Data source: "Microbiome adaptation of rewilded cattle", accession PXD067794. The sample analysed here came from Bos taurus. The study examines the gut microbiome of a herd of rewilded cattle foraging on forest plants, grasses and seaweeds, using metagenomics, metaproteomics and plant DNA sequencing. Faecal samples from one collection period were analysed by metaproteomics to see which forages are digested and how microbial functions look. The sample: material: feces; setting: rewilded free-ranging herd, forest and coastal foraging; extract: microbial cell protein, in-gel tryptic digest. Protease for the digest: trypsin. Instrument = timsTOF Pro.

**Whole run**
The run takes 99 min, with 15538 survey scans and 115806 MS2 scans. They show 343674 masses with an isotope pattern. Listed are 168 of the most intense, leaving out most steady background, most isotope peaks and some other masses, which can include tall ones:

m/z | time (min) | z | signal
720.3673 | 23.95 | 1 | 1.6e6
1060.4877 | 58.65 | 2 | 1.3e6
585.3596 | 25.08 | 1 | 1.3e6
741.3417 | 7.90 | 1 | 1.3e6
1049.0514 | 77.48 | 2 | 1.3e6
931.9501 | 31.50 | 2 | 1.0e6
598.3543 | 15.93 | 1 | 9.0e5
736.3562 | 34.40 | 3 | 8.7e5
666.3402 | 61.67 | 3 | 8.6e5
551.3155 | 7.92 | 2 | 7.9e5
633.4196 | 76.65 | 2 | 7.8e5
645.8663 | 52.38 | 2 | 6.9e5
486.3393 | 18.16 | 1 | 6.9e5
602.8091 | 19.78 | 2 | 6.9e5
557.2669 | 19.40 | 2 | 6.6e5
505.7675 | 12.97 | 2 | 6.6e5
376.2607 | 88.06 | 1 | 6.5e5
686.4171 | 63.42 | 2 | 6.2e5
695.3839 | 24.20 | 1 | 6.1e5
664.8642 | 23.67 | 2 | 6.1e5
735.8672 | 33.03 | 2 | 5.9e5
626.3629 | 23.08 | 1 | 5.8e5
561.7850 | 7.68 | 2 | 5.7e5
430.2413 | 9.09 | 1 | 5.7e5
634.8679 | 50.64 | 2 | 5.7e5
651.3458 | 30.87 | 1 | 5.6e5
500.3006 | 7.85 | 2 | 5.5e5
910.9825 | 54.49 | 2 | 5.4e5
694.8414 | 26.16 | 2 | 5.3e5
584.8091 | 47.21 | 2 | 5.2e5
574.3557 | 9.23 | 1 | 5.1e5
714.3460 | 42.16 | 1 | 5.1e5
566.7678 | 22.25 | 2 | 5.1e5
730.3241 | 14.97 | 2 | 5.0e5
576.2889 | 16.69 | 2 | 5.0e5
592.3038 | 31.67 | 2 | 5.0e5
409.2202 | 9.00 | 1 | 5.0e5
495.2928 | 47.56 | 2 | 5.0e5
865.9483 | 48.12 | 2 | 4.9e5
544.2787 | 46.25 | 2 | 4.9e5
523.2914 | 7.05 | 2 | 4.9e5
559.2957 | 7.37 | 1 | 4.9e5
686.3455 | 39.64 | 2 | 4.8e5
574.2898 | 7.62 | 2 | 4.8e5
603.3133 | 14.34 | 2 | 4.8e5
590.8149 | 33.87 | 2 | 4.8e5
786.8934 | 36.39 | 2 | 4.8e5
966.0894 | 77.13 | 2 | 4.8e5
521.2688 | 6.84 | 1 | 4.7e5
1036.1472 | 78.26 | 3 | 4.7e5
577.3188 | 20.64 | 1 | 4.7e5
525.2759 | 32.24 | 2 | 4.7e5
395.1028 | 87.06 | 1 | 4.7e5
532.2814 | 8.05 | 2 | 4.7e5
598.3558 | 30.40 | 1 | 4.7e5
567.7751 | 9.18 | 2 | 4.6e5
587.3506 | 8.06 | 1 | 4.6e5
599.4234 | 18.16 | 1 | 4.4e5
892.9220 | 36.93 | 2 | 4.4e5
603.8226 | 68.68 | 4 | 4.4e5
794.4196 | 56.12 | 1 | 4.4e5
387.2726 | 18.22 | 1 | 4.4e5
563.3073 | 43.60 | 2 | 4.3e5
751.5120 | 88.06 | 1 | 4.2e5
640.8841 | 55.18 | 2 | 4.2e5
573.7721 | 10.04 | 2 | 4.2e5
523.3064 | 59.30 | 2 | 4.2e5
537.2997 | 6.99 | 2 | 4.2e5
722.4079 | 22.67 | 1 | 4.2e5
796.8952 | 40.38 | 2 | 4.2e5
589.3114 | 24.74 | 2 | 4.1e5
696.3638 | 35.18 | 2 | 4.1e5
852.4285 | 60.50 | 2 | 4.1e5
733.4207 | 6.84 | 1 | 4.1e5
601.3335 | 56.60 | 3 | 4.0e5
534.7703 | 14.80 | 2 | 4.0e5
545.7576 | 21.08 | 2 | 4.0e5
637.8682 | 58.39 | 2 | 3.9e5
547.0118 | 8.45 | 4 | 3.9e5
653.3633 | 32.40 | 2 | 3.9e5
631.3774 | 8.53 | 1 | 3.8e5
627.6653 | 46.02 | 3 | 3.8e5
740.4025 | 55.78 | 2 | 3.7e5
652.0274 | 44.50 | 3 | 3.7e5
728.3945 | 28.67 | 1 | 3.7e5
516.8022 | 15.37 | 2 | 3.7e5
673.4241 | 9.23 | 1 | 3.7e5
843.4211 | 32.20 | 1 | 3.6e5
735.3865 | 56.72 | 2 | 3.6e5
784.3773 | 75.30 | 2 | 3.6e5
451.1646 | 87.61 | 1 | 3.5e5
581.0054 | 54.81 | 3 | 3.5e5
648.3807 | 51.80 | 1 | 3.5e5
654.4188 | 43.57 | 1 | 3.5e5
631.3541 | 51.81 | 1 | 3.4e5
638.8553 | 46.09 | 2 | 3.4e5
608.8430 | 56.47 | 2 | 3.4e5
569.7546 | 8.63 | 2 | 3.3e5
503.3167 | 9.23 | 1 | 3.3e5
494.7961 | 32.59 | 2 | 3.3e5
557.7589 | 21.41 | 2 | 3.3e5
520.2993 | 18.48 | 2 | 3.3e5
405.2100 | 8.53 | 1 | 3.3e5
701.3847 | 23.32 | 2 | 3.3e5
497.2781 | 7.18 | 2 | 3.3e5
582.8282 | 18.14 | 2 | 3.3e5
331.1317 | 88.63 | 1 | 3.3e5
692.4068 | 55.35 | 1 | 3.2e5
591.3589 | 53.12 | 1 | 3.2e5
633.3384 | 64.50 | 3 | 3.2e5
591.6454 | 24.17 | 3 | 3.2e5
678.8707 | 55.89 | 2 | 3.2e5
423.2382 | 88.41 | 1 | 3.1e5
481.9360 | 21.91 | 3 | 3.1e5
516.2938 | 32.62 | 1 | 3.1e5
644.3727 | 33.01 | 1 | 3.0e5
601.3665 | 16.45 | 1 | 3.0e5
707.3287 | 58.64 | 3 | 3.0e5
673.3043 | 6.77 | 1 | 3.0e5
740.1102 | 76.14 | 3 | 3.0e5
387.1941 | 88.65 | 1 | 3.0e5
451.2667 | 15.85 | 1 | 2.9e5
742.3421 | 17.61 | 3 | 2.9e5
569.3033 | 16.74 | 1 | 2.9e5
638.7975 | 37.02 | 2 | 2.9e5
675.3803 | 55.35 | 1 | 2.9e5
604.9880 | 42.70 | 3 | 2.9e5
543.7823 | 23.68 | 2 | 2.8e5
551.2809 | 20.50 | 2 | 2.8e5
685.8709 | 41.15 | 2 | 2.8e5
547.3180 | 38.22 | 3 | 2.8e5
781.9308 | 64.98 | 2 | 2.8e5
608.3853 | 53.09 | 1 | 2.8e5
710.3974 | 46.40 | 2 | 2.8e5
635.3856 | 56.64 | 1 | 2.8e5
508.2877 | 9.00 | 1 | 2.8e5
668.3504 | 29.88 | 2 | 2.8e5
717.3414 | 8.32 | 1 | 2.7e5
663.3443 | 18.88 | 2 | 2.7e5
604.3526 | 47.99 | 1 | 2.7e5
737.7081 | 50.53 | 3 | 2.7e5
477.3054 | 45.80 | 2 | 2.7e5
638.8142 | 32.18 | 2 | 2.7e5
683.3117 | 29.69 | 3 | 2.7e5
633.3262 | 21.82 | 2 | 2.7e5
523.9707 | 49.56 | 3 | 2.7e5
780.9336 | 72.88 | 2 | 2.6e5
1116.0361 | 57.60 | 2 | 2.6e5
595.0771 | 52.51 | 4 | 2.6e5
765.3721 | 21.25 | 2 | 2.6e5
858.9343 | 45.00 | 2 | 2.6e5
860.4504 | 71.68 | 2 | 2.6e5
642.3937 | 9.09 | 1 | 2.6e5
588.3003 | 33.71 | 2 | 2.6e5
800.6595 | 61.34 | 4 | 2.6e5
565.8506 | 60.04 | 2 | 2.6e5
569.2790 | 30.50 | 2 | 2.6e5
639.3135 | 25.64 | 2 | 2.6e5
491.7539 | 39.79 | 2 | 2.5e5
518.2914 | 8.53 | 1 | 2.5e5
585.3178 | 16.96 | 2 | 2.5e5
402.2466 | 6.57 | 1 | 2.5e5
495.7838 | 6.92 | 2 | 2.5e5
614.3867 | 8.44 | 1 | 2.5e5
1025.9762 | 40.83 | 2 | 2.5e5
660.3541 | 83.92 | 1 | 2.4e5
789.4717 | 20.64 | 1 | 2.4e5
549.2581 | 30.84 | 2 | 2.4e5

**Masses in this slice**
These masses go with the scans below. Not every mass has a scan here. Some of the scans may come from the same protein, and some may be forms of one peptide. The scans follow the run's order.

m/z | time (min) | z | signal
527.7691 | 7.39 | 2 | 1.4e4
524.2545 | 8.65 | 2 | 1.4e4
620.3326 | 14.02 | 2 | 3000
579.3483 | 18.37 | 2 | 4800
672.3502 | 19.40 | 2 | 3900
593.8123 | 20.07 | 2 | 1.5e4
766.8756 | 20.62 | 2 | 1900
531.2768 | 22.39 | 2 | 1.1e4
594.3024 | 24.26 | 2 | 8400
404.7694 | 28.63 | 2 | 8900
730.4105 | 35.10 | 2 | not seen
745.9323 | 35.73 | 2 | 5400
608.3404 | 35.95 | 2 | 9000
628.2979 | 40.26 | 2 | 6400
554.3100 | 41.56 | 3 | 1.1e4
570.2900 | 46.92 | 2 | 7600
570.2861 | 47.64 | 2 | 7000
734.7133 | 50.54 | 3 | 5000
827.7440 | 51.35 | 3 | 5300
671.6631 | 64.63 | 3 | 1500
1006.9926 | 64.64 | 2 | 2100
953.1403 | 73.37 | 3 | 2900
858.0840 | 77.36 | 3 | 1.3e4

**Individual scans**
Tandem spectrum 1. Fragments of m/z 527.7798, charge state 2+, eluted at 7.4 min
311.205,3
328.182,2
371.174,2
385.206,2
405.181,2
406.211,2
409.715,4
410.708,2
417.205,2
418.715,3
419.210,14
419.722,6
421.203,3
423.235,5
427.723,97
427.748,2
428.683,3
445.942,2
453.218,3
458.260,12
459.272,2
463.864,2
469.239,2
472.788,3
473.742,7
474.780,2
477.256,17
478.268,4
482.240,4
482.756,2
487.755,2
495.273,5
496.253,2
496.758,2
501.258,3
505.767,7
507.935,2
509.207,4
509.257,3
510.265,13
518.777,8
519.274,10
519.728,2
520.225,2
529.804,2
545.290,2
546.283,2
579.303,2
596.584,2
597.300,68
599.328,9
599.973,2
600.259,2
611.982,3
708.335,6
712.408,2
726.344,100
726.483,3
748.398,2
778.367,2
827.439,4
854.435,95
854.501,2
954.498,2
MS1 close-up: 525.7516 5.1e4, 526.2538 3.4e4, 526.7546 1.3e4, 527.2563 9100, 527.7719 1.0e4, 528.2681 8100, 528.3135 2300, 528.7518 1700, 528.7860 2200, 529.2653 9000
Putative peptide: TVKESSTFR
Conf.: almost certain
Protein: Fatty acid-binding protein, intestinal (FABP2, Q56JX9)
Annotation:
311.21	b3-H2O+
406.21	y3-NH3+
418.72	y7-H2O++
419.21	y7-NH3++
423.24	y3+
427.72	y7++
458.26	b4+
477.26	y8++
510.27	y4+
518.78	p-H2O++
519.27	p-NH3++
545.29	b5+
597.30	y5+
708.34	y6-H2O+
726.34	y6+
854.44	y7+

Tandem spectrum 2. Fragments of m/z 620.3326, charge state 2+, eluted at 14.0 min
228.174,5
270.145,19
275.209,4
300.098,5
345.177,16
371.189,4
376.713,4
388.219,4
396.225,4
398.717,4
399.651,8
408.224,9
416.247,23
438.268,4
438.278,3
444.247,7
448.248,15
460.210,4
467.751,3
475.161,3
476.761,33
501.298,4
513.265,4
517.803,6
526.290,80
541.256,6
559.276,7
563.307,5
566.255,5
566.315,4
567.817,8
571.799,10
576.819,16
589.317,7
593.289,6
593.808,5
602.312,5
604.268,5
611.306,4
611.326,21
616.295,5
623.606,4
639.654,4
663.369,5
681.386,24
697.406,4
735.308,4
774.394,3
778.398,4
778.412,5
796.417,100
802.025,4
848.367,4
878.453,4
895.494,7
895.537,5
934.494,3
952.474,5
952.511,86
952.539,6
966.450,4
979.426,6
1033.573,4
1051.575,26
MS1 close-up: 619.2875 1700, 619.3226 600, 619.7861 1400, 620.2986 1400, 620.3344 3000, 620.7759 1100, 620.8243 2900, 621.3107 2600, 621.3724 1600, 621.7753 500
Putative peptide: STVGVDGSVYKK
Conf.: almost certain
Protein: Hexokinase-2 (HK2, A0A3Q1LZ02)
Annotation:
270.15	b3-H2O+
275.21	y2+
345.18	b4+
398.72	y7++
438.27	y3+
444.25	b5+
448.25	y8++
467.75	y9-H2O++
476.76	y9++
526.29	y10++
541.26	b6-H2O+
559.28	b6+
567.82	y11-H2O++
576.82	y11++
611.33	p-H2O++
616.30	b7+
663.37	y6-H2O+
681.39	y6+
778.41	y7-H2O+
796.42	y7+
878.45	y8-NH3+
895.49	y8+
934.49	y9-H2O+
952.51	y9+
1033.57	y10-H2O+
1051.58	y10+

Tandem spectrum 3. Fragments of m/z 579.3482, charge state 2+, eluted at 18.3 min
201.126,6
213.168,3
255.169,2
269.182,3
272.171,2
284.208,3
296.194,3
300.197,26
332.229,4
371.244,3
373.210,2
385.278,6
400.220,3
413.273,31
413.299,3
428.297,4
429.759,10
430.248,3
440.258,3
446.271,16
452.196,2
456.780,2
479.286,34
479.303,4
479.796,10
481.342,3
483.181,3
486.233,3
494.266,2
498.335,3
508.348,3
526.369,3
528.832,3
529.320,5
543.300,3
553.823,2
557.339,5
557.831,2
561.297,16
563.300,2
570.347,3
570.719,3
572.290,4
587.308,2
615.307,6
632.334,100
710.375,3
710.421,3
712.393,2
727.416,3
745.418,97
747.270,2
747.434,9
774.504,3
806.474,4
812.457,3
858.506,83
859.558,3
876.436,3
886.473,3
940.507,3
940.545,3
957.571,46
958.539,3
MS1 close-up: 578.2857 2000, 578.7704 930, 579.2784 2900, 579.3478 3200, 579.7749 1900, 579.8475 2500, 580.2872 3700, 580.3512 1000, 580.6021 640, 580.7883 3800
Putative peptide: no peptide assigned

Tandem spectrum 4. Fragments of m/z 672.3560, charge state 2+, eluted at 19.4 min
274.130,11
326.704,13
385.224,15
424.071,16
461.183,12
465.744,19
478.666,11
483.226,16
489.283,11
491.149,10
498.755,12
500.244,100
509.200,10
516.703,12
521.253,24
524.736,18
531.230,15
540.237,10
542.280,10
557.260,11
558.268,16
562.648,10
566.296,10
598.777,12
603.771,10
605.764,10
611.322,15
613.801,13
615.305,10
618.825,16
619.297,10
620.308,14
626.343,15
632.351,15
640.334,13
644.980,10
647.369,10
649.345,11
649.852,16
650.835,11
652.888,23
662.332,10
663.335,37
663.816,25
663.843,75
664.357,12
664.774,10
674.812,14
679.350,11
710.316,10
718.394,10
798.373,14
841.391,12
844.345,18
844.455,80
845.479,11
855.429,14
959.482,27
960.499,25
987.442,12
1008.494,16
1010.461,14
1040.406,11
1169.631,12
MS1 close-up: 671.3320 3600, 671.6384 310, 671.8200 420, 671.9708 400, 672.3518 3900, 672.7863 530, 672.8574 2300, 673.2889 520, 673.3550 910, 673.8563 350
Putative peptide: RLDN[+0.9840]GNALNTVR
Conf.: less likely
Protein: Fatty acid-binding protein, intestinal (FABP2, Q56JX9), if the peptide is right
Annotation:
385.22	b3+
483.23	b4-NH3+
489.28	y4+
500.24	b4+
540.24	b5-NH3+
557.26	b5+
663.84	p-NH3++
844.46	y8+
855.43	b8+
959.48	y9+

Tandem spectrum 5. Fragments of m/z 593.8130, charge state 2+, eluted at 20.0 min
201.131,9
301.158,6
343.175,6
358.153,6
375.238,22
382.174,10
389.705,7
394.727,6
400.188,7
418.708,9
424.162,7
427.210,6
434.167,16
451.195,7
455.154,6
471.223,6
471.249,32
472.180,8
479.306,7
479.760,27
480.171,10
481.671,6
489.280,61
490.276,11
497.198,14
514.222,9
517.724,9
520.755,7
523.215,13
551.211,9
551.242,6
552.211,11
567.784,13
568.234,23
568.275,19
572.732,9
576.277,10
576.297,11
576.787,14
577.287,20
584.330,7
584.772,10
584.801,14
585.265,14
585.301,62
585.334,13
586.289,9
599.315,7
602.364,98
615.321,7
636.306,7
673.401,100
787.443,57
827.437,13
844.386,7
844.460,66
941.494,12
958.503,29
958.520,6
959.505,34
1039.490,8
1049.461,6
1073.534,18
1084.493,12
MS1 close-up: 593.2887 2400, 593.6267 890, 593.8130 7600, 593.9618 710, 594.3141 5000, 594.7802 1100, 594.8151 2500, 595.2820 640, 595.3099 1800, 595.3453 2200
Putative peptide: LDNGNALNTVR
Conf.: almost certain
Protein: Fatty acid-binding protein, intestinal (FABP2, Q56JX9)
Annotation:
375.24	y3+
382.17	b4-H2O+
400.19	b4+
471.25	y9-NH3++
479.76	y9++
489.28	y4+
497.20	b5-NH3+
514.22	b5+
568.23	b6-NH3+
584.80	p-H2O++
585.27	b6+
585.30	p-NH3++
585.33	y5-NH3+
602.36	y5+
673.40	y6+
787.44	y7+
827.44	y8-NH3+
844.46	y8+
941.49	y9-NH3+
958.50	y9+
959.51	y9+ 13C
1073.53	y10+

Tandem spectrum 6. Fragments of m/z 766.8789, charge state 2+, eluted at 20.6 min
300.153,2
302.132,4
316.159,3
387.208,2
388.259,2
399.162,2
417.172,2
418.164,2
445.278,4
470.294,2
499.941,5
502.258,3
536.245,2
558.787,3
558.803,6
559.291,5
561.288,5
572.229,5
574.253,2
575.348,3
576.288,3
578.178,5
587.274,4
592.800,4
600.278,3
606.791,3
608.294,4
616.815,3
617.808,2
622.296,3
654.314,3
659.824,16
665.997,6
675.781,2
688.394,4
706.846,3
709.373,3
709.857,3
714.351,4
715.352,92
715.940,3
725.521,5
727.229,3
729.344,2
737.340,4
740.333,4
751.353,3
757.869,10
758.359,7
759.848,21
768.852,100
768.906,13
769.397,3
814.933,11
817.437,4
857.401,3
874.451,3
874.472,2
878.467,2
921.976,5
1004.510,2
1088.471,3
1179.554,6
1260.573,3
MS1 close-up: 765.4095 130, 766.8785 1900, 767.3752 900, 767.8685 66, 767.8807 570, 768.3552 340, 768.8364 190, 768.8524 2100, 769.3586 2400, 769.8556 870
Putative peptide: DVSDIEGEKDGIQK
Conf.: almost certain
Protein: Hexokinase-2 (HK2, A0A3Q1LZ02)
Annotation:
302.13	b3+
388.26	y3+
445.28	y4+
502.26	y9++
558.80	y10++
659.82	y12++
688.39	y6+
709.37	y13++
757.87	p-H2O++
758.36	p-NH3++
817.44	y7+
874.47	y8+
1088.47	b10+

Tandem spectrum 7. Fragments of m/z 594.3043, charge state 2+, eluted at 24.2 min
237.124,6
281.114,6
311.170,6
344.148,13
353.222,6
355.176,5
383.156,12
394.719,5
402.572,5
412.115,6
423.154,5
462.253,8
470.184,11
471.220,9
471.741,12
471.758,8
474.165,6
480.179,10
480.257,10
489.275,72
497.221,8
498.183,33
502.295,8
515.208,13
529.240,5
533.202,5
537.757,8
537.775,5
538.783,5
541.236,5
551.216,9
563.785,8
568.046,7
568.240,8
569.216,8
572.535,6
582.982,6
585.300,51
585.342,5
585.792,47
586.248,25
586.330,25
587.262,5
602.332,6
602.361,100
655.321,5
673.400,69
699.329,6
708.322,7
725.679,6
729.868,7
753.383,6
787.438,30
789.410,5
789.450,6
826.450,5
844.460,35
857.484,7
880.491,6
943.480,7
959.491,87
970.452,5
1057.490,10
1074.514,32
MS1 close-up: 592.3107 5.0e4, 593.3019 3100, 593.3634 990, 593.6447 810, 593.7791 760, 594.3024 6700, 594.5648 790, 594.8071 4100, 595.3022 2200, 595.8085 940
Against scan 5, this peptide measures about 0.98 Da heavier. The peaks in common include scan 5's y4+, y5+, y6+, y7+ and y8+. Moved by the same mass: that scan's b5+ to 515.21, b6+ to 586.25, y9+ to 959.49, y10+ to 1074.51.
Putative peptide: LDN[+0.9840]GNALNTVR
Conf.: almost certain
Protein: Fatty acid-binding protein, intestinal (FABP2, Q56JX9)
Annotation:
344.15	b3+
383.16	b4-H2O+
471.74	y9-NH3++
489.28	y4+
498.18	b5-NH3+
515.21	b5+
529.24	y10-NH3++
537.76	y10++
568.24	b6-H2O+
569.22	b6-NH3+
585.30	p-H2O++
585.34	y5-NH3+
585.79	p-NH3++
586.25	b6+
602.36	y5+
673.40	y6+
699.33	b7+
787.44	y7+
826.45	y8-H2O+
844.46	y8+
959.49	y9+
1057.49	y10-NH3+
1074.51	y10+

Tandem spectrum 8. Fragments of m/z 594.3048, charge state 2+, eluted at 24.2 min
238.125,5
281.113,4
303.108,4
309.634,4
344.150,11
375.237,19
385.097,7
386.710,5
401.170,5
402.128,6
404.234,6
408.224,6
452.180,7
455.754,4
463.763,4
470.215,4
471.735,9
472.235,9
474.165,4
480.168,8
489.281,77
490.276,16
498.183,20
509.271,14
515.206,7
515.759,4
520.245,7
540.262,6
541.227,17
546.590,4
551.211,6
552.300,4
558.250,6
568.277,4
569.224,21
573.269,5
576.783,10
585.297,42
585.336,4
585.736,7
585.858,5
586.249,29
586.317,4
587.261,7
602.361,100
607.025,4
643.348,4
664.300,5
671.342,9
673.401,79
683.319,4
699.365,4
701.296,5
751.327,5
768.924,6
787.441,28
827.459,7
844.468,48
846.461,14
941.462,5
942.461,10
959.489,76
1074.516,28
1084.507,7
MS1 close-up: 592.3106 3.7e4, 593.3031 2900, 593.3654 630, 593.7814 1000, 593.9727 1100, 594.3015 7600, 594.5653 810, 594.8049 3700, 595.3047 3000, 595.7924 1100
Same precursor as scan 7 and at about the same time. Recurring here: scan 7's b6+, y4+, y5+, y6+, y7+, y8+, y9+ and y10+.
Putative peptide: LDN[+0.9840]GNALNTVR
Conf.: almost certain
Protein: Fatty acid-binding protein, intestinal (FABP2, Q56JX9)
Annotation:
344.15	b3+
375.24	y3+
401.17	b4+
402.13	int(DN[+0.9840]GN)
471.74	y9-NH3++
472.24	y9-NH3++ 13C
489.28	y4+
498.18	b5-NH3+
515.21	b5+
558.25	a6+
569.22	b6-NH3+
585.30	p-H2O++
585.34	y5-NH3+
586.25	b6+
602.36	y5+
673.40	y6+
787.44	y7+
844.47	y8+
941.46	y9-H2O+
942.46	y9-NH3+
959.49	y9+
1074.52	y10+

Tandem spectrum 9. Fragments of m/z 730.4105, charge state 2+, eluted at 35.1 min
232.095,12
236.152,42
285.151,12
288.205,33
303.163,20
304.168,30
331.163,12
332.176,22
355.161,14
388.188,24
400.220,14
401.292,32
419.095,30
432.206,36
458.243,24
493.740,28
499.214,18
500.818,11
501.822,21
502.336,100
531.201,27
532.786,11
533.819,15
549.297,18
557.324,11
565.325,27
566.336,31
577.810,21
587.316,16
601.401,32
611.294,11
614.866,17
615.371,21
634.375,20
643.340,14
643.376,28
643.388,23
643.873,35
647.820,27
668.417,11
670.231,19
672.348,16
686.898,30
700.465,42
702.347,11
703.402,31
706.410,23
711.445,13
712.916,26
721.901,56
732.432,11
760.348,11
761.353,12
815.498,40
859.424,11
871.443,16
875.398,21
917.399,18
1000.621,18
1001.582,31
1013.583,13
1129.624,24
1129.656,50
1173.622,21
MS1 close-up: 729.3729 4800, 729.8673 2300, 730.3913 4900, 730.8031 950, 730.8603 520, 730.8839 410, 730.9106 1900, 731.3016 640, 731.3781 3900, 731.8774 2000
Putative peptide: SSGVEGKDVVTLIR
Conf.: almost certain
Protein: Hexokinase-2 (HK2, A0A3Q1LZ02)
Annotation:
232.10	b3+
288.21	y2+
331.16	b4+
400.22	int(GKDV)
401.29	y3+
499.21	b6-H2O+
500.82	y9++
502.34	y4+
565.33	y10++
577.81	b12-H2O++
601.40	y5+
614.87	y11++
615.37	y11++ 13C
634.38	y12-H2O++
643.38	y12++
643.87	y12++ 13C
686.90	y13++
700.47	y6+
721.90	p-NH3++
760.35	b8+
815.50	y7+
859.42	b9+
1000.62	y9+
1129.66	y10+

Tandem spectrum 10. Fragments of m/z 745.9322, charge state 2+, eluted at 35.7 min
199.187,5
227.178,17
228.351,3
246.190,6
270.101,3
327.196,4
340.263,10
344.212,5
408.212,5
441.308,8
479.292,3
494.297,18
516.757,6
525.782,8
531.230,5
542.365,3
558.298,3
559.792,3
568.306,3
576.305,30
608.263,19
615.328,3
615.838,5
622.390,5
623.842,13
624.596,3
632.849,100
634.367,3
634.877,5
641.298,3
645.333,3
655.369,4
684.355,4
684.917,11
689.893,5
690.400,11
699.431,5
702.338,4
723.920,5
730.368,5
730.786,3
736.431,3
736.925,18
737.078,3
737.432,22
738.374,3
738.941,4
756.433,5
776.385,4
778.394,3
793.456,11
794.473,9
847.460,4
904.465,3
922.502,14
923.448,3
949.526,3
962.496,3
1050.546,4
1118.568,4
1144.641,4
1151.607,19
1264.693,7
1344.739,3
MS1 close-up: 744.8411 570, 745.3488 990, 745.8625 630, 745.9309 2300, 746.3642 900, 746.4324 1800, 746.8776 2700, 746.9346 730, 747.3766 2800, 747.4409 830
Putative peptide: LIITQEGNKFTVK
Conf.: almost certain
Protein: Fatty acid-binding protein, intestinal (FABP2, Q56JX9)
Annotation:
227.18	b2+
340.26	b3+
441.31	b4+
494.30	y4+
525.78	y9++
576.31	y10++
622.39	y5+
623.84	y11-H2O++
632.85	y11++
736.43	y6+
736.93	p-H2O++
737.43	p-NH3++
793.46	y7+
922.50	y8+
1050.55	y9+
1144.64	b10+
1151.61	y10+
1264.69	y11+
1344.74	b12+

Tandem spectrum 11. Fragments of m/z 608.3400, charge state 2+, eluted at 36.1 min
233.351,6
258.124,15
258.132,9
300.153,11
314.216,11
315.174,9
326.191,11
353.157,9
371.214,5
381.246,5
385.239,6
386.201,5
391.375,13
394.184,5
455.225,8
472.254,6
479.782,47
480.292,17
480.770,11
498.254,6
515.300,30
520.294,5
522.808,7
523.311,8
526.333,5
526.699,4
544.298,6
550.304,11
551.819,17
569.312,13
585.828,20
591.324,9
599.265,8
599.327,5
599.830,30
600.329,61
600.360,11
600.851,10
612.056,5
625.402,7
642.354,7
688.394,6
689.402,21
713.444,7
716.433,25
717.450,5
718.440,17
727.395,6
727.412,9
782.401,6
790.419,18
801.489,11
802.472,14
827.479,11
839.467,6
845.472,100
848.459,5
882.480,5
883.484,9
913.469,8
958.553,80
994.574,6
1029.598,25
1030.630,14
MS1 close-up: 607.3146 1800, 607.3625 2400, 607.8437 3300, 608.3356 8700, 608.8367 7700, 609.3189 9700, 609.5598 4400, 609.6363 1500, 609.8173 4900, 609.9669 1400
Putative peptide: WALEGDKLVGK
Conf.: almost certain
Protein: Fatty acid-binding protein, intestinal (FABP2, Q56JX9)
Annotation:
258.12	b2+
300.15	int(LEG)
371.21	b3+
479.78	y9++
498.25	b9-NH3++
515.30	y10++
599.33	p-H2O++
599.83	p-NH3++
716.43	y7+
845.47	y8+
913.47	b8+
958.55	y9+
1029.60	y10+

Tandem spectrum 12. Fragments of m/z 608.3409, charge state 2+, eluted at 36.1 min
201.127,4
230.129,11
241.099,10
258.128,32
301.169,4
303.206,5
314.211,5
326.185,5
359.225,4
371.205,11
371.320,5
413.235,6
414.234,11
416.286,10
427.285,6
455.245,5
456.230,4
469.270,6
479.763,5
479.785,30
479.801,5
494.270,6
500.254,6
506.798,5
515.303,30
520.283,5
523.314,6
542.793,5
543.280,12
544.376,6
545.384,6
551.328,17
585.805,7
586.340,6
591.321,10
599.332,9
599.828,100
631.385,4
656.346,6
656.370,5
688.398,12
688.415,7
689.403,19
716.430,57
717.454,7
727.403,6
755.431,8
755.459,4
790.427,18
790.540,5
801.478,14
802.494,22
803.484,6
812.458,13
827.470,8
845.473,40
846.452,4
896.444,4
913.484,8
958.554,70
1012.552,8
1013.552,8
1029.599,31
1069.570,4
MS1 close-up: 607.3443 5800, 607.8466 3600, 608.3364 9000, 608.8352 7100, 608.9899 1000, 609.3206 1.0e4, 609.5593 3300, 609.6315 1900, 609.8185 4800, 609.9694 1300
Same precursor as scan 11 and at about the same time. The peaks in common include scan 11's b3+, b8+, y7+, y8+, y9+, y9++, y10+ and y10++.
Putative peptide: WALEGDKLVGK
Conf.: almost certain
Protein: Fatty acid-binding protein, intestinal (FABP2, Q56JX9)
Annotation:
230.13	a2+
258.13	b2+
303.21	y3+
371.21	b3+
414.23	y8-H2O++
416.29	y4+
479.79	y9++
500.25	b4+
515.30	y10++
544.38	y5+
599.33	p-H2O++
599.83	p-NH3++
716.43	y7+
827.47	y8-H2O+
845.47	y8+
896.44	b8-NH3+
913.48	b8+
958.55	y9+
1012.55	b9+
1013.55	b9+ 13C
1029.60	y10+
1069.57	b10+

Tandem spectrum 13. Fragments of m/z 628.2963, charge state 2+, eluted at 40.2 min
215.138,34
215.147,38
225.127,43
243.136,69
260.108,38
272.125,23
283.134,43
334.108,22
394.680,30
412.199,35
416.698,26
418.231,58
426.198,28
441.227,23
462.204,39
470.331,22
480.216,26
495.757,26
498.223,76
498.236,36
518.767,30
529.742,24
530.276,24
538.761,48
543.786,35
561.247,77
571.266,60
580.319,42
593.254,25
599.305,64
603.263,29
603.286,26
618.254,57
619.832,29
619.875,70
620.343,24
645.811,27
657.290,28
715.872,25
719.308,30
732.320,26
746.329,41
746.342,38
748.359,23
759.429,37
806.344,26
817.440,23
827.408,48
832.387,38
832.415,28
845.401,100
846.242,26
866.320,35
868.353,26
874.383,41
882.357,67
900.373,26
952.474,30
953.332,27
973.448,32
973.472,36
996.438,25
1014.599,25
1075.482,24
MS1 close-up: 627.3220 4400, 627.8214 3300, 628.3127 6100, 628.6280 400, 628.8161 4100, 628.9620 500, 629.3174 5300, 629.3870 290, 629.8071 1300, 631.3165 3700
Putative peptide: EIIGGEM[+15.9949]VQTY
Conf.: almost certain
Protein: Fatty acid-binding protein, intestinal (FABP2, Q56JX9)
Annotation:
215.14	a2+
225.13	b2-H2O+
243.14	b2+
283.13	y2+
334.11	int(GEM[+15.9949])
599.31	b6+
657.29	y5+
746.34	b7+
827.41	b8-H2O+
845.40	b8+
882.36	y8-H2O+
900.37	y8+
973.47	b9+
996.44	y9-NH3+

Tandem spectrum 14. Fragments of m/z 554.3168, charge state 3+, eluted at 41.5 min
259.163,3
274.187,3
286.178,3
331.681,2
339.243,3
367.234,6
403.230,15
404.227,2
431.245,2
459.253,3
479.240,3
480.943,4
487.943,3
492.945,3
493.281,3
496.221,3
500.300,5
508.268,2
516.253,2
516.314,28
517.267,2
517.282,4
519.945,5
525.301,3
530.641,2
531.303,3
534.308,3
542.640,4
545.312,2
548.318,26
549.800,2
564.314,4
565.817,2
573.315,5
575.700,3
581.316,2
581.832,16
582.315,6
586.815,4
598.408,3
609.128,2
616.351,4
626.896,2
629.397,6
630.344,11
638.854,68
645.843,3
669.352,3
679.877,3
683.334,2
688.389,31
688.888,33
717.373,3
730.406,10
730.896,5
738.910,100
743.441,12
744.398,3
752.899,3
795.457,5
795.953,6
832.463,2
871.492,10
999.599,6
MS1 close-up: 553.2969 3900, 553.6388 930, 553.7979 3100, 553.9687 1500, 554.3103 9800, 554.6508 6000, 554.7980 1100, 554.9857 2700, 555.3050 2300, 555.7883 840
Putative peptide: ALTVNYKQNLIEVR
Conf.: almost certain
Protein: Sulfide:quinone oxidoreductase, mitochondrial (SQOR, F1MKF8)
Annotation:
274.19	y2+
286.18	b3+
367.23	b4-H2O+
403.23	y3+
492.95	y12+++
493.28	y12+++ 13C
500.30	y8++
508.27	b9-NH3++
516.31	y4+
530.64	y13+++
548.32	p-H2O+++
564.31	b10-H2O++
573.32	b10++
581.83	y9++
629.40	y5+
630.34	y10-NH3++
638.85	y10++
679.88	y11-NH3++
688.39	y11++
688.89	y11++ 13C
730.41	y12-NH3++
738.91	y12++
743.44	y6+
795.46	y13++
795.95	y13++ 13C
871.49	y7+
999.60	y8+

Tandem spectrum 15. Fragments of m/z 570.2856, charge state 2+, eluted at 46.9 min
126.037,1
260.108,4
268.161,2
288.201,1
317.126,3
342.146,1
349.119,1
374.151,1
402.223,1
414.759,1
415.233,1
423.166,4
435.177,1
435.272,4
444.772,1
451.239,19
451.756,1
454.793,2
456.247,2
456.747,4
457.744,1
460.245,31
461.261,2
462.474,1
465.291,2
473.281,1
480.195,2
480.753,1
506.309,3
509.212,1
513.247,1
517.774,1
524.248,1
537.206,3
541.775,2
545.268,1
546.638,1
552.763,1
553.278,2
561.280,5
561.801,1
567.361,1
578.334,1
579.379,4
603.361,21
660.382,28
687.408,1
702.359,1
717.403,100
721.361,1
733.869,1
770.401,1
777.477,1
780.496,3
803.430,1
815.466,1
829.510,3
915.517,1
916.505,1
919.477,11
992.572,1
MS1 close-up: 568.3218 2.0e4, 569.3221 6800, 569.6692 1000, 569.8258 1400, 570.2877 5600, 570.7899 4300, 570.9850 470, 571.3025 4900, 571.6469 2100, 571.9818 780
Putative peptide: GYW[+15.9949]GGPAFLR
Conf.: highly likely
Protein: Sulfide:quinone oxidoreductase, mitochondrial (SQOR, F1MKF8)
Annotation:
288.20	y2+
317.13	int(W[+15.9949]GG)
423.17	b3+
435.27	y3+
460.25	y8++
506.31	y4+
509.21	a5+
537.21	b5+
541.78	y9++
561.28	p-H2O++
603.36	y5+
660.38	y6+
717.40	y7+
919.48	y8+

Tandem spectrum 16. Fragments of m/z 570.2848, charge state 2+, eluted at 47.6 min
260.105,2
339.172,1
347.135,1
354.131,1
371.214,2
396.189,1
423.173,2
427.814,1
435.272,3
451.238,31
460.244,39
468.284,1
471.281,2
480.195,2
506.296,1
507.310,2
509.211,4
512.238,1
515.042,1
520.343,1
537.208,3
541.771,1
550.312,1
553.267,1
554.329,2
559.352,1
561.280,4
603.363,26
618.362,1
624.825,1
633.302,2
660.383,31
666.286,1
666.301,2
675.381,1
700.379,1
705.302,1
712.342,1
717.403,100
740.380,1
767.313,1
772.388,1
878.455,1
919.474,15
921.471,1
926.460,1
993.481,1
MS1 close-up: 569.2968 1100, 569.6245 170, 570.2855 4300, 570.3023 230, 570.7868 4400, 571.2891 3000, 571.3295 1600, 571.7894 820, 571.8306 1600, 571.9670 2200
The same precursor as scan 15. Shared peaks include that scan's b5+, y3+, y5+, y6+, y7+, y8+, y8++ and y9++.
Putative peptide: GYW[+15.9949]GGPAFLR
Conf.: highly likely
Protein: Sulfide:quinone oxidoreductase, mitochondrial (SQOR, F1MKF8)
Annotation:
260.11	int(W[+15.9949]G)
423.17	b3+
435.27	y3+
460.24	y8++
480.20	b4+
509.21	a5+
537.21	b5+
541.77	y9++
561.28	p-H2O++
603.36	y5+
660.38	y6+
700.38	y7-NH3+
705.30	b7+
717.40	y7+
919.47	y8+

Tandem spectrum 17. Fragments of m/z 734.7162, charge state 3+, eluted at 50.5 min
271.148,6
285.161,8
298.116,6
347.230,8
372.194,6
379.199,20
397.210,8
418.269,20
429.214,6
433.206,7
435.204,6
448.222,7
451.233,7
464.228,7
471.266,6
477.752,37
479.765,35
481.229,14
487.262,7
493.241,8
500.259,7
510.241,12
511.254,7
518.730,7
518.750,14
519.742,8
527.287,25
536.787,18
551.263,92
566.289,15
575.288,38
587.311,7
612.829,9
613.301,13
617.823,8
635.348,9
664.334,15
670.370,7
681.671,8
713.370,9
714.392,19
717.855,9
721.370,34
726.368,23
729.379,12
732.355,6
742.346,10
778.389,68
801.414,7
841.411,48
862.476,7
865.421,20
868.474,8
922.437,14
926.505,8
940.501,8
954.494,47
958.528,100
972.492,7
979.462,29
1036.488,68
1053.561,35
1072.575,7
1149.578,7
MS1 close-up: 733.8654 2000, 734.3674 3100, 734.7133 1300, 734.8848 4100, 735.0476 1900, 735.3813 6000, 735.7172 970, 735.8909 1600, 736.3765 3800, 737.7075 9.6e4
Putative peptide: AKSYYEVLVLGGGSGGISM[+15.9949]AAR
Conf.: almost certain
Protein: Sulfide:quinone oxidoreductase, mitochondrial (SQOR, F1MKF8)
Annotation:
379.20	int(KSY)
464.23	y4+
477.75	b8++
481.23	y11-H2O++
487.26	y5-CH4SO+
510.24	y12-NH3++
518.75	y12++
527.29	b9++
551.26	y5+
566.29	y13-H2O++
575.29	y13++
613.30	b5+
714.39	y8-CH4SO+
721.37	y7+
742.35	b6+
778.39	y8+
841.41	b7+
865.42	y9+
922.44	y10+
926.51	a8+
954.49	b8+
972.49	y12-CH4SO+
979.46	y11+
1036.49	y12+
1053.56	b9+
1149.58	y13+

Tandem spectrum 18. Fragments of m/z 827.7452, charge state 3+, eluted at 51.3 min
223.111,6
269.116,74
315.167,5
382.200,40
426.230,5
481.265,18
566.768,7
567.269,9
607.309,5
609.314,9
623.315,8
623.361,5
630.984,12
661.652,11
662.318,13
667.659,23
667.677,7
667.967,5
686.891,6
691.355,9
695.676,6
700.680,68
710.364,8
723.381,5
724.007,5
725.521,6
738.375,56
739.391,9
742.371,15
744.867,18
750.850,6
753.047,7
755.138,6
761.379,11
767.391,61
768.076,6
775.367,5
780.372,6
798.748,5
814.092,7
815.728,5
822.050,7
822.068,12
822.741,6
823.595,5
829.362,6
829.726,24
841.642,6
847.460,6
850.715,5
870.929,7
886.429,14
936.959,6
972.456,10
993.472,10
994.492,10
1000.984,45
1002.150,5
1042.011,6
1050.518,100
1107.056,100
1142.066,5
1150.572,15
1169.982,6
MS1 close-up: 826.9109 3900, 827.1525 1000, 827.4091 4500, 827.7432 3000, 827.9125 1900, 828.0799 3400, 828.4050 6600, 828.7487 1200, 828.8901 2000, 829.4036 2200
Putative peptide: ADKQEAVFENLDKPGETQVISY
Conf.: almost certain
Protein: Sulfide:quinone oxidoreductase, mitochondrial (SQOR, F1MKF8)
Annotation:
269.12	y2+
315.17	b3+
382.20	y3+
481.27	y4+
566.77	b10++
567.27	b10++ 13C
609.31	y5+
623.32	b11++
710.36	y6+
723.38	y13-H2O++
742.37	b7+
744.87	b13++
822.07	p-NH3+++
886.43	b16++
936.96	b17++
993.47	y9+
1000.98	b18++
1042.01	b19-NH3++
1050.52	b19++
1107.06	b20++
1142.07	b21-NH3++
1150.57	b21++

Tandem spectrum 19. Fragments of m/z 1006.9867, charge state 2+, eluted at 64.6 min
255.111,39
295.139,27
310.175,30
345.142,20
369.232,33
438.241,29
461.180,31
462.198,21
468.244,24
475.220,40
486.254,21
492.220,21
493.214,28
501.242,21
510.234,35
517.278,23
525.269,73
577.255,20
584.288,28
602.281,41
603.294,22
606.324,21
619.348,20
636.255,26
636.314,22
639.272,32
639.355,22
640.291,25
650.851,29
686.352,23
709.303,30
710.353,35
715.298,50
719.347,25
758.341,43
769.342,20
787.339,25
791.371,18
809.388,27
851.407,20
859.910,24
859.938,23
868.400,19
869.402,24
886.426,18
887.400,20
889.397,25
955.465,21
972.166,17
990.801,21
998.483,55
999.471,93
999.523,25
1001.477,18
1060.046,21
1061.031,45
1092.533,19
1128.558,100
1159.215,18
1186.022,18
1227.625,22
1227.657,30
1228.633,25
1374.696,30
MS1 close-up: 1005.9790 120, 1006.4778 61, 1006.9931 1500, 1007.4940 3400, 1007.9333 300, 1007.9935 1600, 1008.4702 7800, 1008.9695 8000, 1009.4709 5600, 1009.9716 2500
Putative peptide: FFTNEFVAYQQLSQYK
Conf.: almost certain
Protein: Sodium/nucleoside cotransporter (SLC28A2, F1N428)
Annotation:
295.14	b2+
310.18	y2+
438.24	y3+
492.22	b4-H2O+
493.21	b4-NH3+
510.23	b4+
525.27	y4+
639.27	b5+
809.39	y13++
851.41	y14-NH3++
859.91	y14++
868.40	b7-NH3+
998.48	p-NH3++
1128.56	y9+
1227.63	y10+
1228.63	y10+ 13C
1374.70	y11+

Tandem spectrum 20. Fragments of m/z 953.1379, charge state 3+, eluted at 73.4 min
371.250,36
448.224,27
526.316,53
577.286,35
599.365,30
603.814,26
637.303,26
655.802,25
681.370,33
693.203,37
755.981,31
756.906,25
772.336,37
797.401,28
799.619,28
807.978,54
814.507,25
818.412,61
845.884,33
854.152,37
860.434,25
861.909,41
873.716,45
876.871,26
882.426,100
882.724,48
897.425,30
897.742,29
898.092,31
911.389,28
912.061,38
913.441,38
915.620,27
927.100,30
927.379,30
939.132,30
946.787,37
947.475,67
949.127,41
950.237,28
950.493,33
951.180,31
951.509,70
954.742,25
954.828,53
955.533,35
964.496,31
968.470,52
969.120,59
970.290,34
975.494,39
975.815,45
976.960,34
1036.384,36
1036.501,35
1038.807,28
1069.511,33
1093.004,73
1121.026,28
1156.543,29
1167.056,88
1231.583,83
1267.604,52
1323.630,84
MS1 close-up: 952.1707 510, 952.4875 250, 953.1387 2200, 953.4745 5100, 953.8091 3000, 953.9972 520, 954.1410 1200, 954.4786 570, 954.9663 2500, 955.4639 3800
Putative peptide: VILAEFNYNAEPLETFPFDQSKER
Conf.: highly likely
Protein: Sulfide:quinone oxidoreductase, mitochondrial (SQOR, F1MKF8)
Annotation:
526.32	b5+
577.29	y9++
797.40	y13++
861.91	y14++
897.43	y15++
947.48	p-NH3+++
950.49	b8+
1093.00	y18++

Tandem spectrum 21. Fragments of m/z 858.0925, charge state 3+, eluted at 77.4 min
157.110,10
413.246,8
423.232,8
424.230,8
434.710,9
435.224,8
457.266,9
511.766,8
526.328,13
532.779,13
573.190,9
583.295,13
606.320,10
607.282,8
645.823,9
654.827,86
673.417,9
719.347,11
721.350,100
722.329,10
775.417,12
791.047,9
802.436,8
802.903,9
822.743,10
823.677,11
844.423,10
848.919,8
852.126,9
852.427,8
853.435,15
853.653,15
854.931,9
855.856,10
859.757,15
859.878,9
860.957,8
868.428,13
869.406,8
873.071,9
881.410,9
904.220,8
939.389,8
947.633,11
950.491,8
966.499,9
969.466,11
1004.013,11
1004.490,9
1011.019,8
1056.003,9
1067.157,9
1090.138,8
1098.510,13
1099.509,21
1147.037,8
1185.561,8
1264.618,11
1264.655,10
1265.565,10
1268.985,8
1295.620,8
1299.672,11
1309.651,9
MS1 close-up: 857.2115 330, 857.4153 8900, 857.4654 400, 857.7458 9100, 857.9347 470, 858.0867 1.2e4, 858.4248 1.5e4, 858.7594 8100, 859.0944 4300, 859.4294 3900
Compared with scan 20, the neutral mass is about 285.14 Da lighter. Recurring here: that scan's b5+ and b8+. Moved by the same mass, divided by the ion's charge: scan 20's y9++ to 434.71 (y7++ here), y13++ to 654.83 (y11++ here), y14++ to 719.35 (y12++ here).
Putative peptide: VILAEFNYNAEPLETFPFDQSK
Conf.: highly likely
Protein: Sulfide:quinone oxidoreductase, mitochondrial (SQOR, F1MKF8)
Annotation:
434.71	y7++
526.33	b5+
645.82	y11-H2O++
654.83	y11++
719.35	y12++
721.35	y6+
950.49	b8+
969.47	y8+
1098.51	y9+
1264.62	b11+

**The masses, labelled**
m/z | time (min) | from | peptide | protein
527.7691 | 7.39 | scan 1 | TVKESSTFR | FABP2
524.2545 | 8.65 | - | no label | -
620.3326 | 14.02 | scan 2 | STVGVDGSVYKK | HK2
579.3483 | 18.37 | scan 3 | no label | -
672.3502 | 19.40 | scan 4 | RLDN[+0.9840]GNALNTVR (only a guess) | FABP2, if the peptide is right
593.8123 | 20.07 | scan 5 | LDNGNALNTVR | FABP2
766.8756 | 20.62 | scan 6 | DVSDIEGEKDGIQK | HK2
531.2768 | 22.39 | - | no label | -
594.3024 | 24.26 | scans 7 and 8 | LDN[+0.9840]GNALNTVR | FABP2
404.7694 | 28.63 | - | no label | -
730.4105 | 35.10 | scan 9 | SSGVEGKDVVTLIR | HK2
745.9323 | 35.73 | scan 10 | LIITQEGNKFTVK | FABP2
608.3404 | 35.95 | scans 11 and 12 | WALEGDKLVGK | FABP2
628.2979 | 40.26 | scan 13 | EIIGGEM[+15.9949]VQTY | FABP2
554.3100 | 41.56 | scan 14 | ALTVNYKQNLIEVR | SQOR
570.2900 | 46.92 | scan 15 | GYW[+15.9949]GGPAFLR | SQOR
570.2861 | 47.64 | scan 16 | GYW[+15.9949]GGPAFLR | SQOR
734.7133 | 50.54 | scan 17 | AKSYYEVLVLGGGSGGISM[+15.9949]AAR | SQOR
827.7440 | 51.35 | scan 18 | ADKQEAVFENLDKPGETQVISY | SQOR
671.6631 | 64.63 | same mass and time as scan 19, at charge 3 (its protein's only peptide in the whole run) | FFTNEFVAYQQLSQYK | SLC28A2 (rests on one peptide)
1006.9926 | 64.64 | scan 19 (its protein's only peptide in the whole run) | FFTNEFVAYQQLSQYK | SLC28A2 (rests on one peptide)
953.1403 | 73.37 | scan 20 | VILAEFNYNAEPLETFPFDQSKER | SQOR
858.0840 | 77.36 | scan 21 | VILAEFNYNAEPLETFPFDQSK | SQOR

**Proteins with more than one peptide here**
- Scans 1, 5, 7, 8, 10, 11, 12 and 13: 5 peptides of Fatty acid-binding protein, intestinal (FABP2, Q56JX9). These scans cover residues 39-57, 83-93 and 97-118 of its 132 residues. Scan 4 may belong here too.
- Scans 2, 6 and 9: 3 peptides of Hexokinase-2 (HK2, A0A3Q1LZ02). These scans cover residues 177-190, 338-351 and 408-419 of its 917 residues.
- Scans 14, 15, 16, 17, 18, 20 and 21: 6 peptides of Sulfide:quinone oxidoreductase, mitochondrial (SQOR, F1MKF8). These scans cover residues 40-61, 254-289, 388-411 and 433-442 of its 450 residues.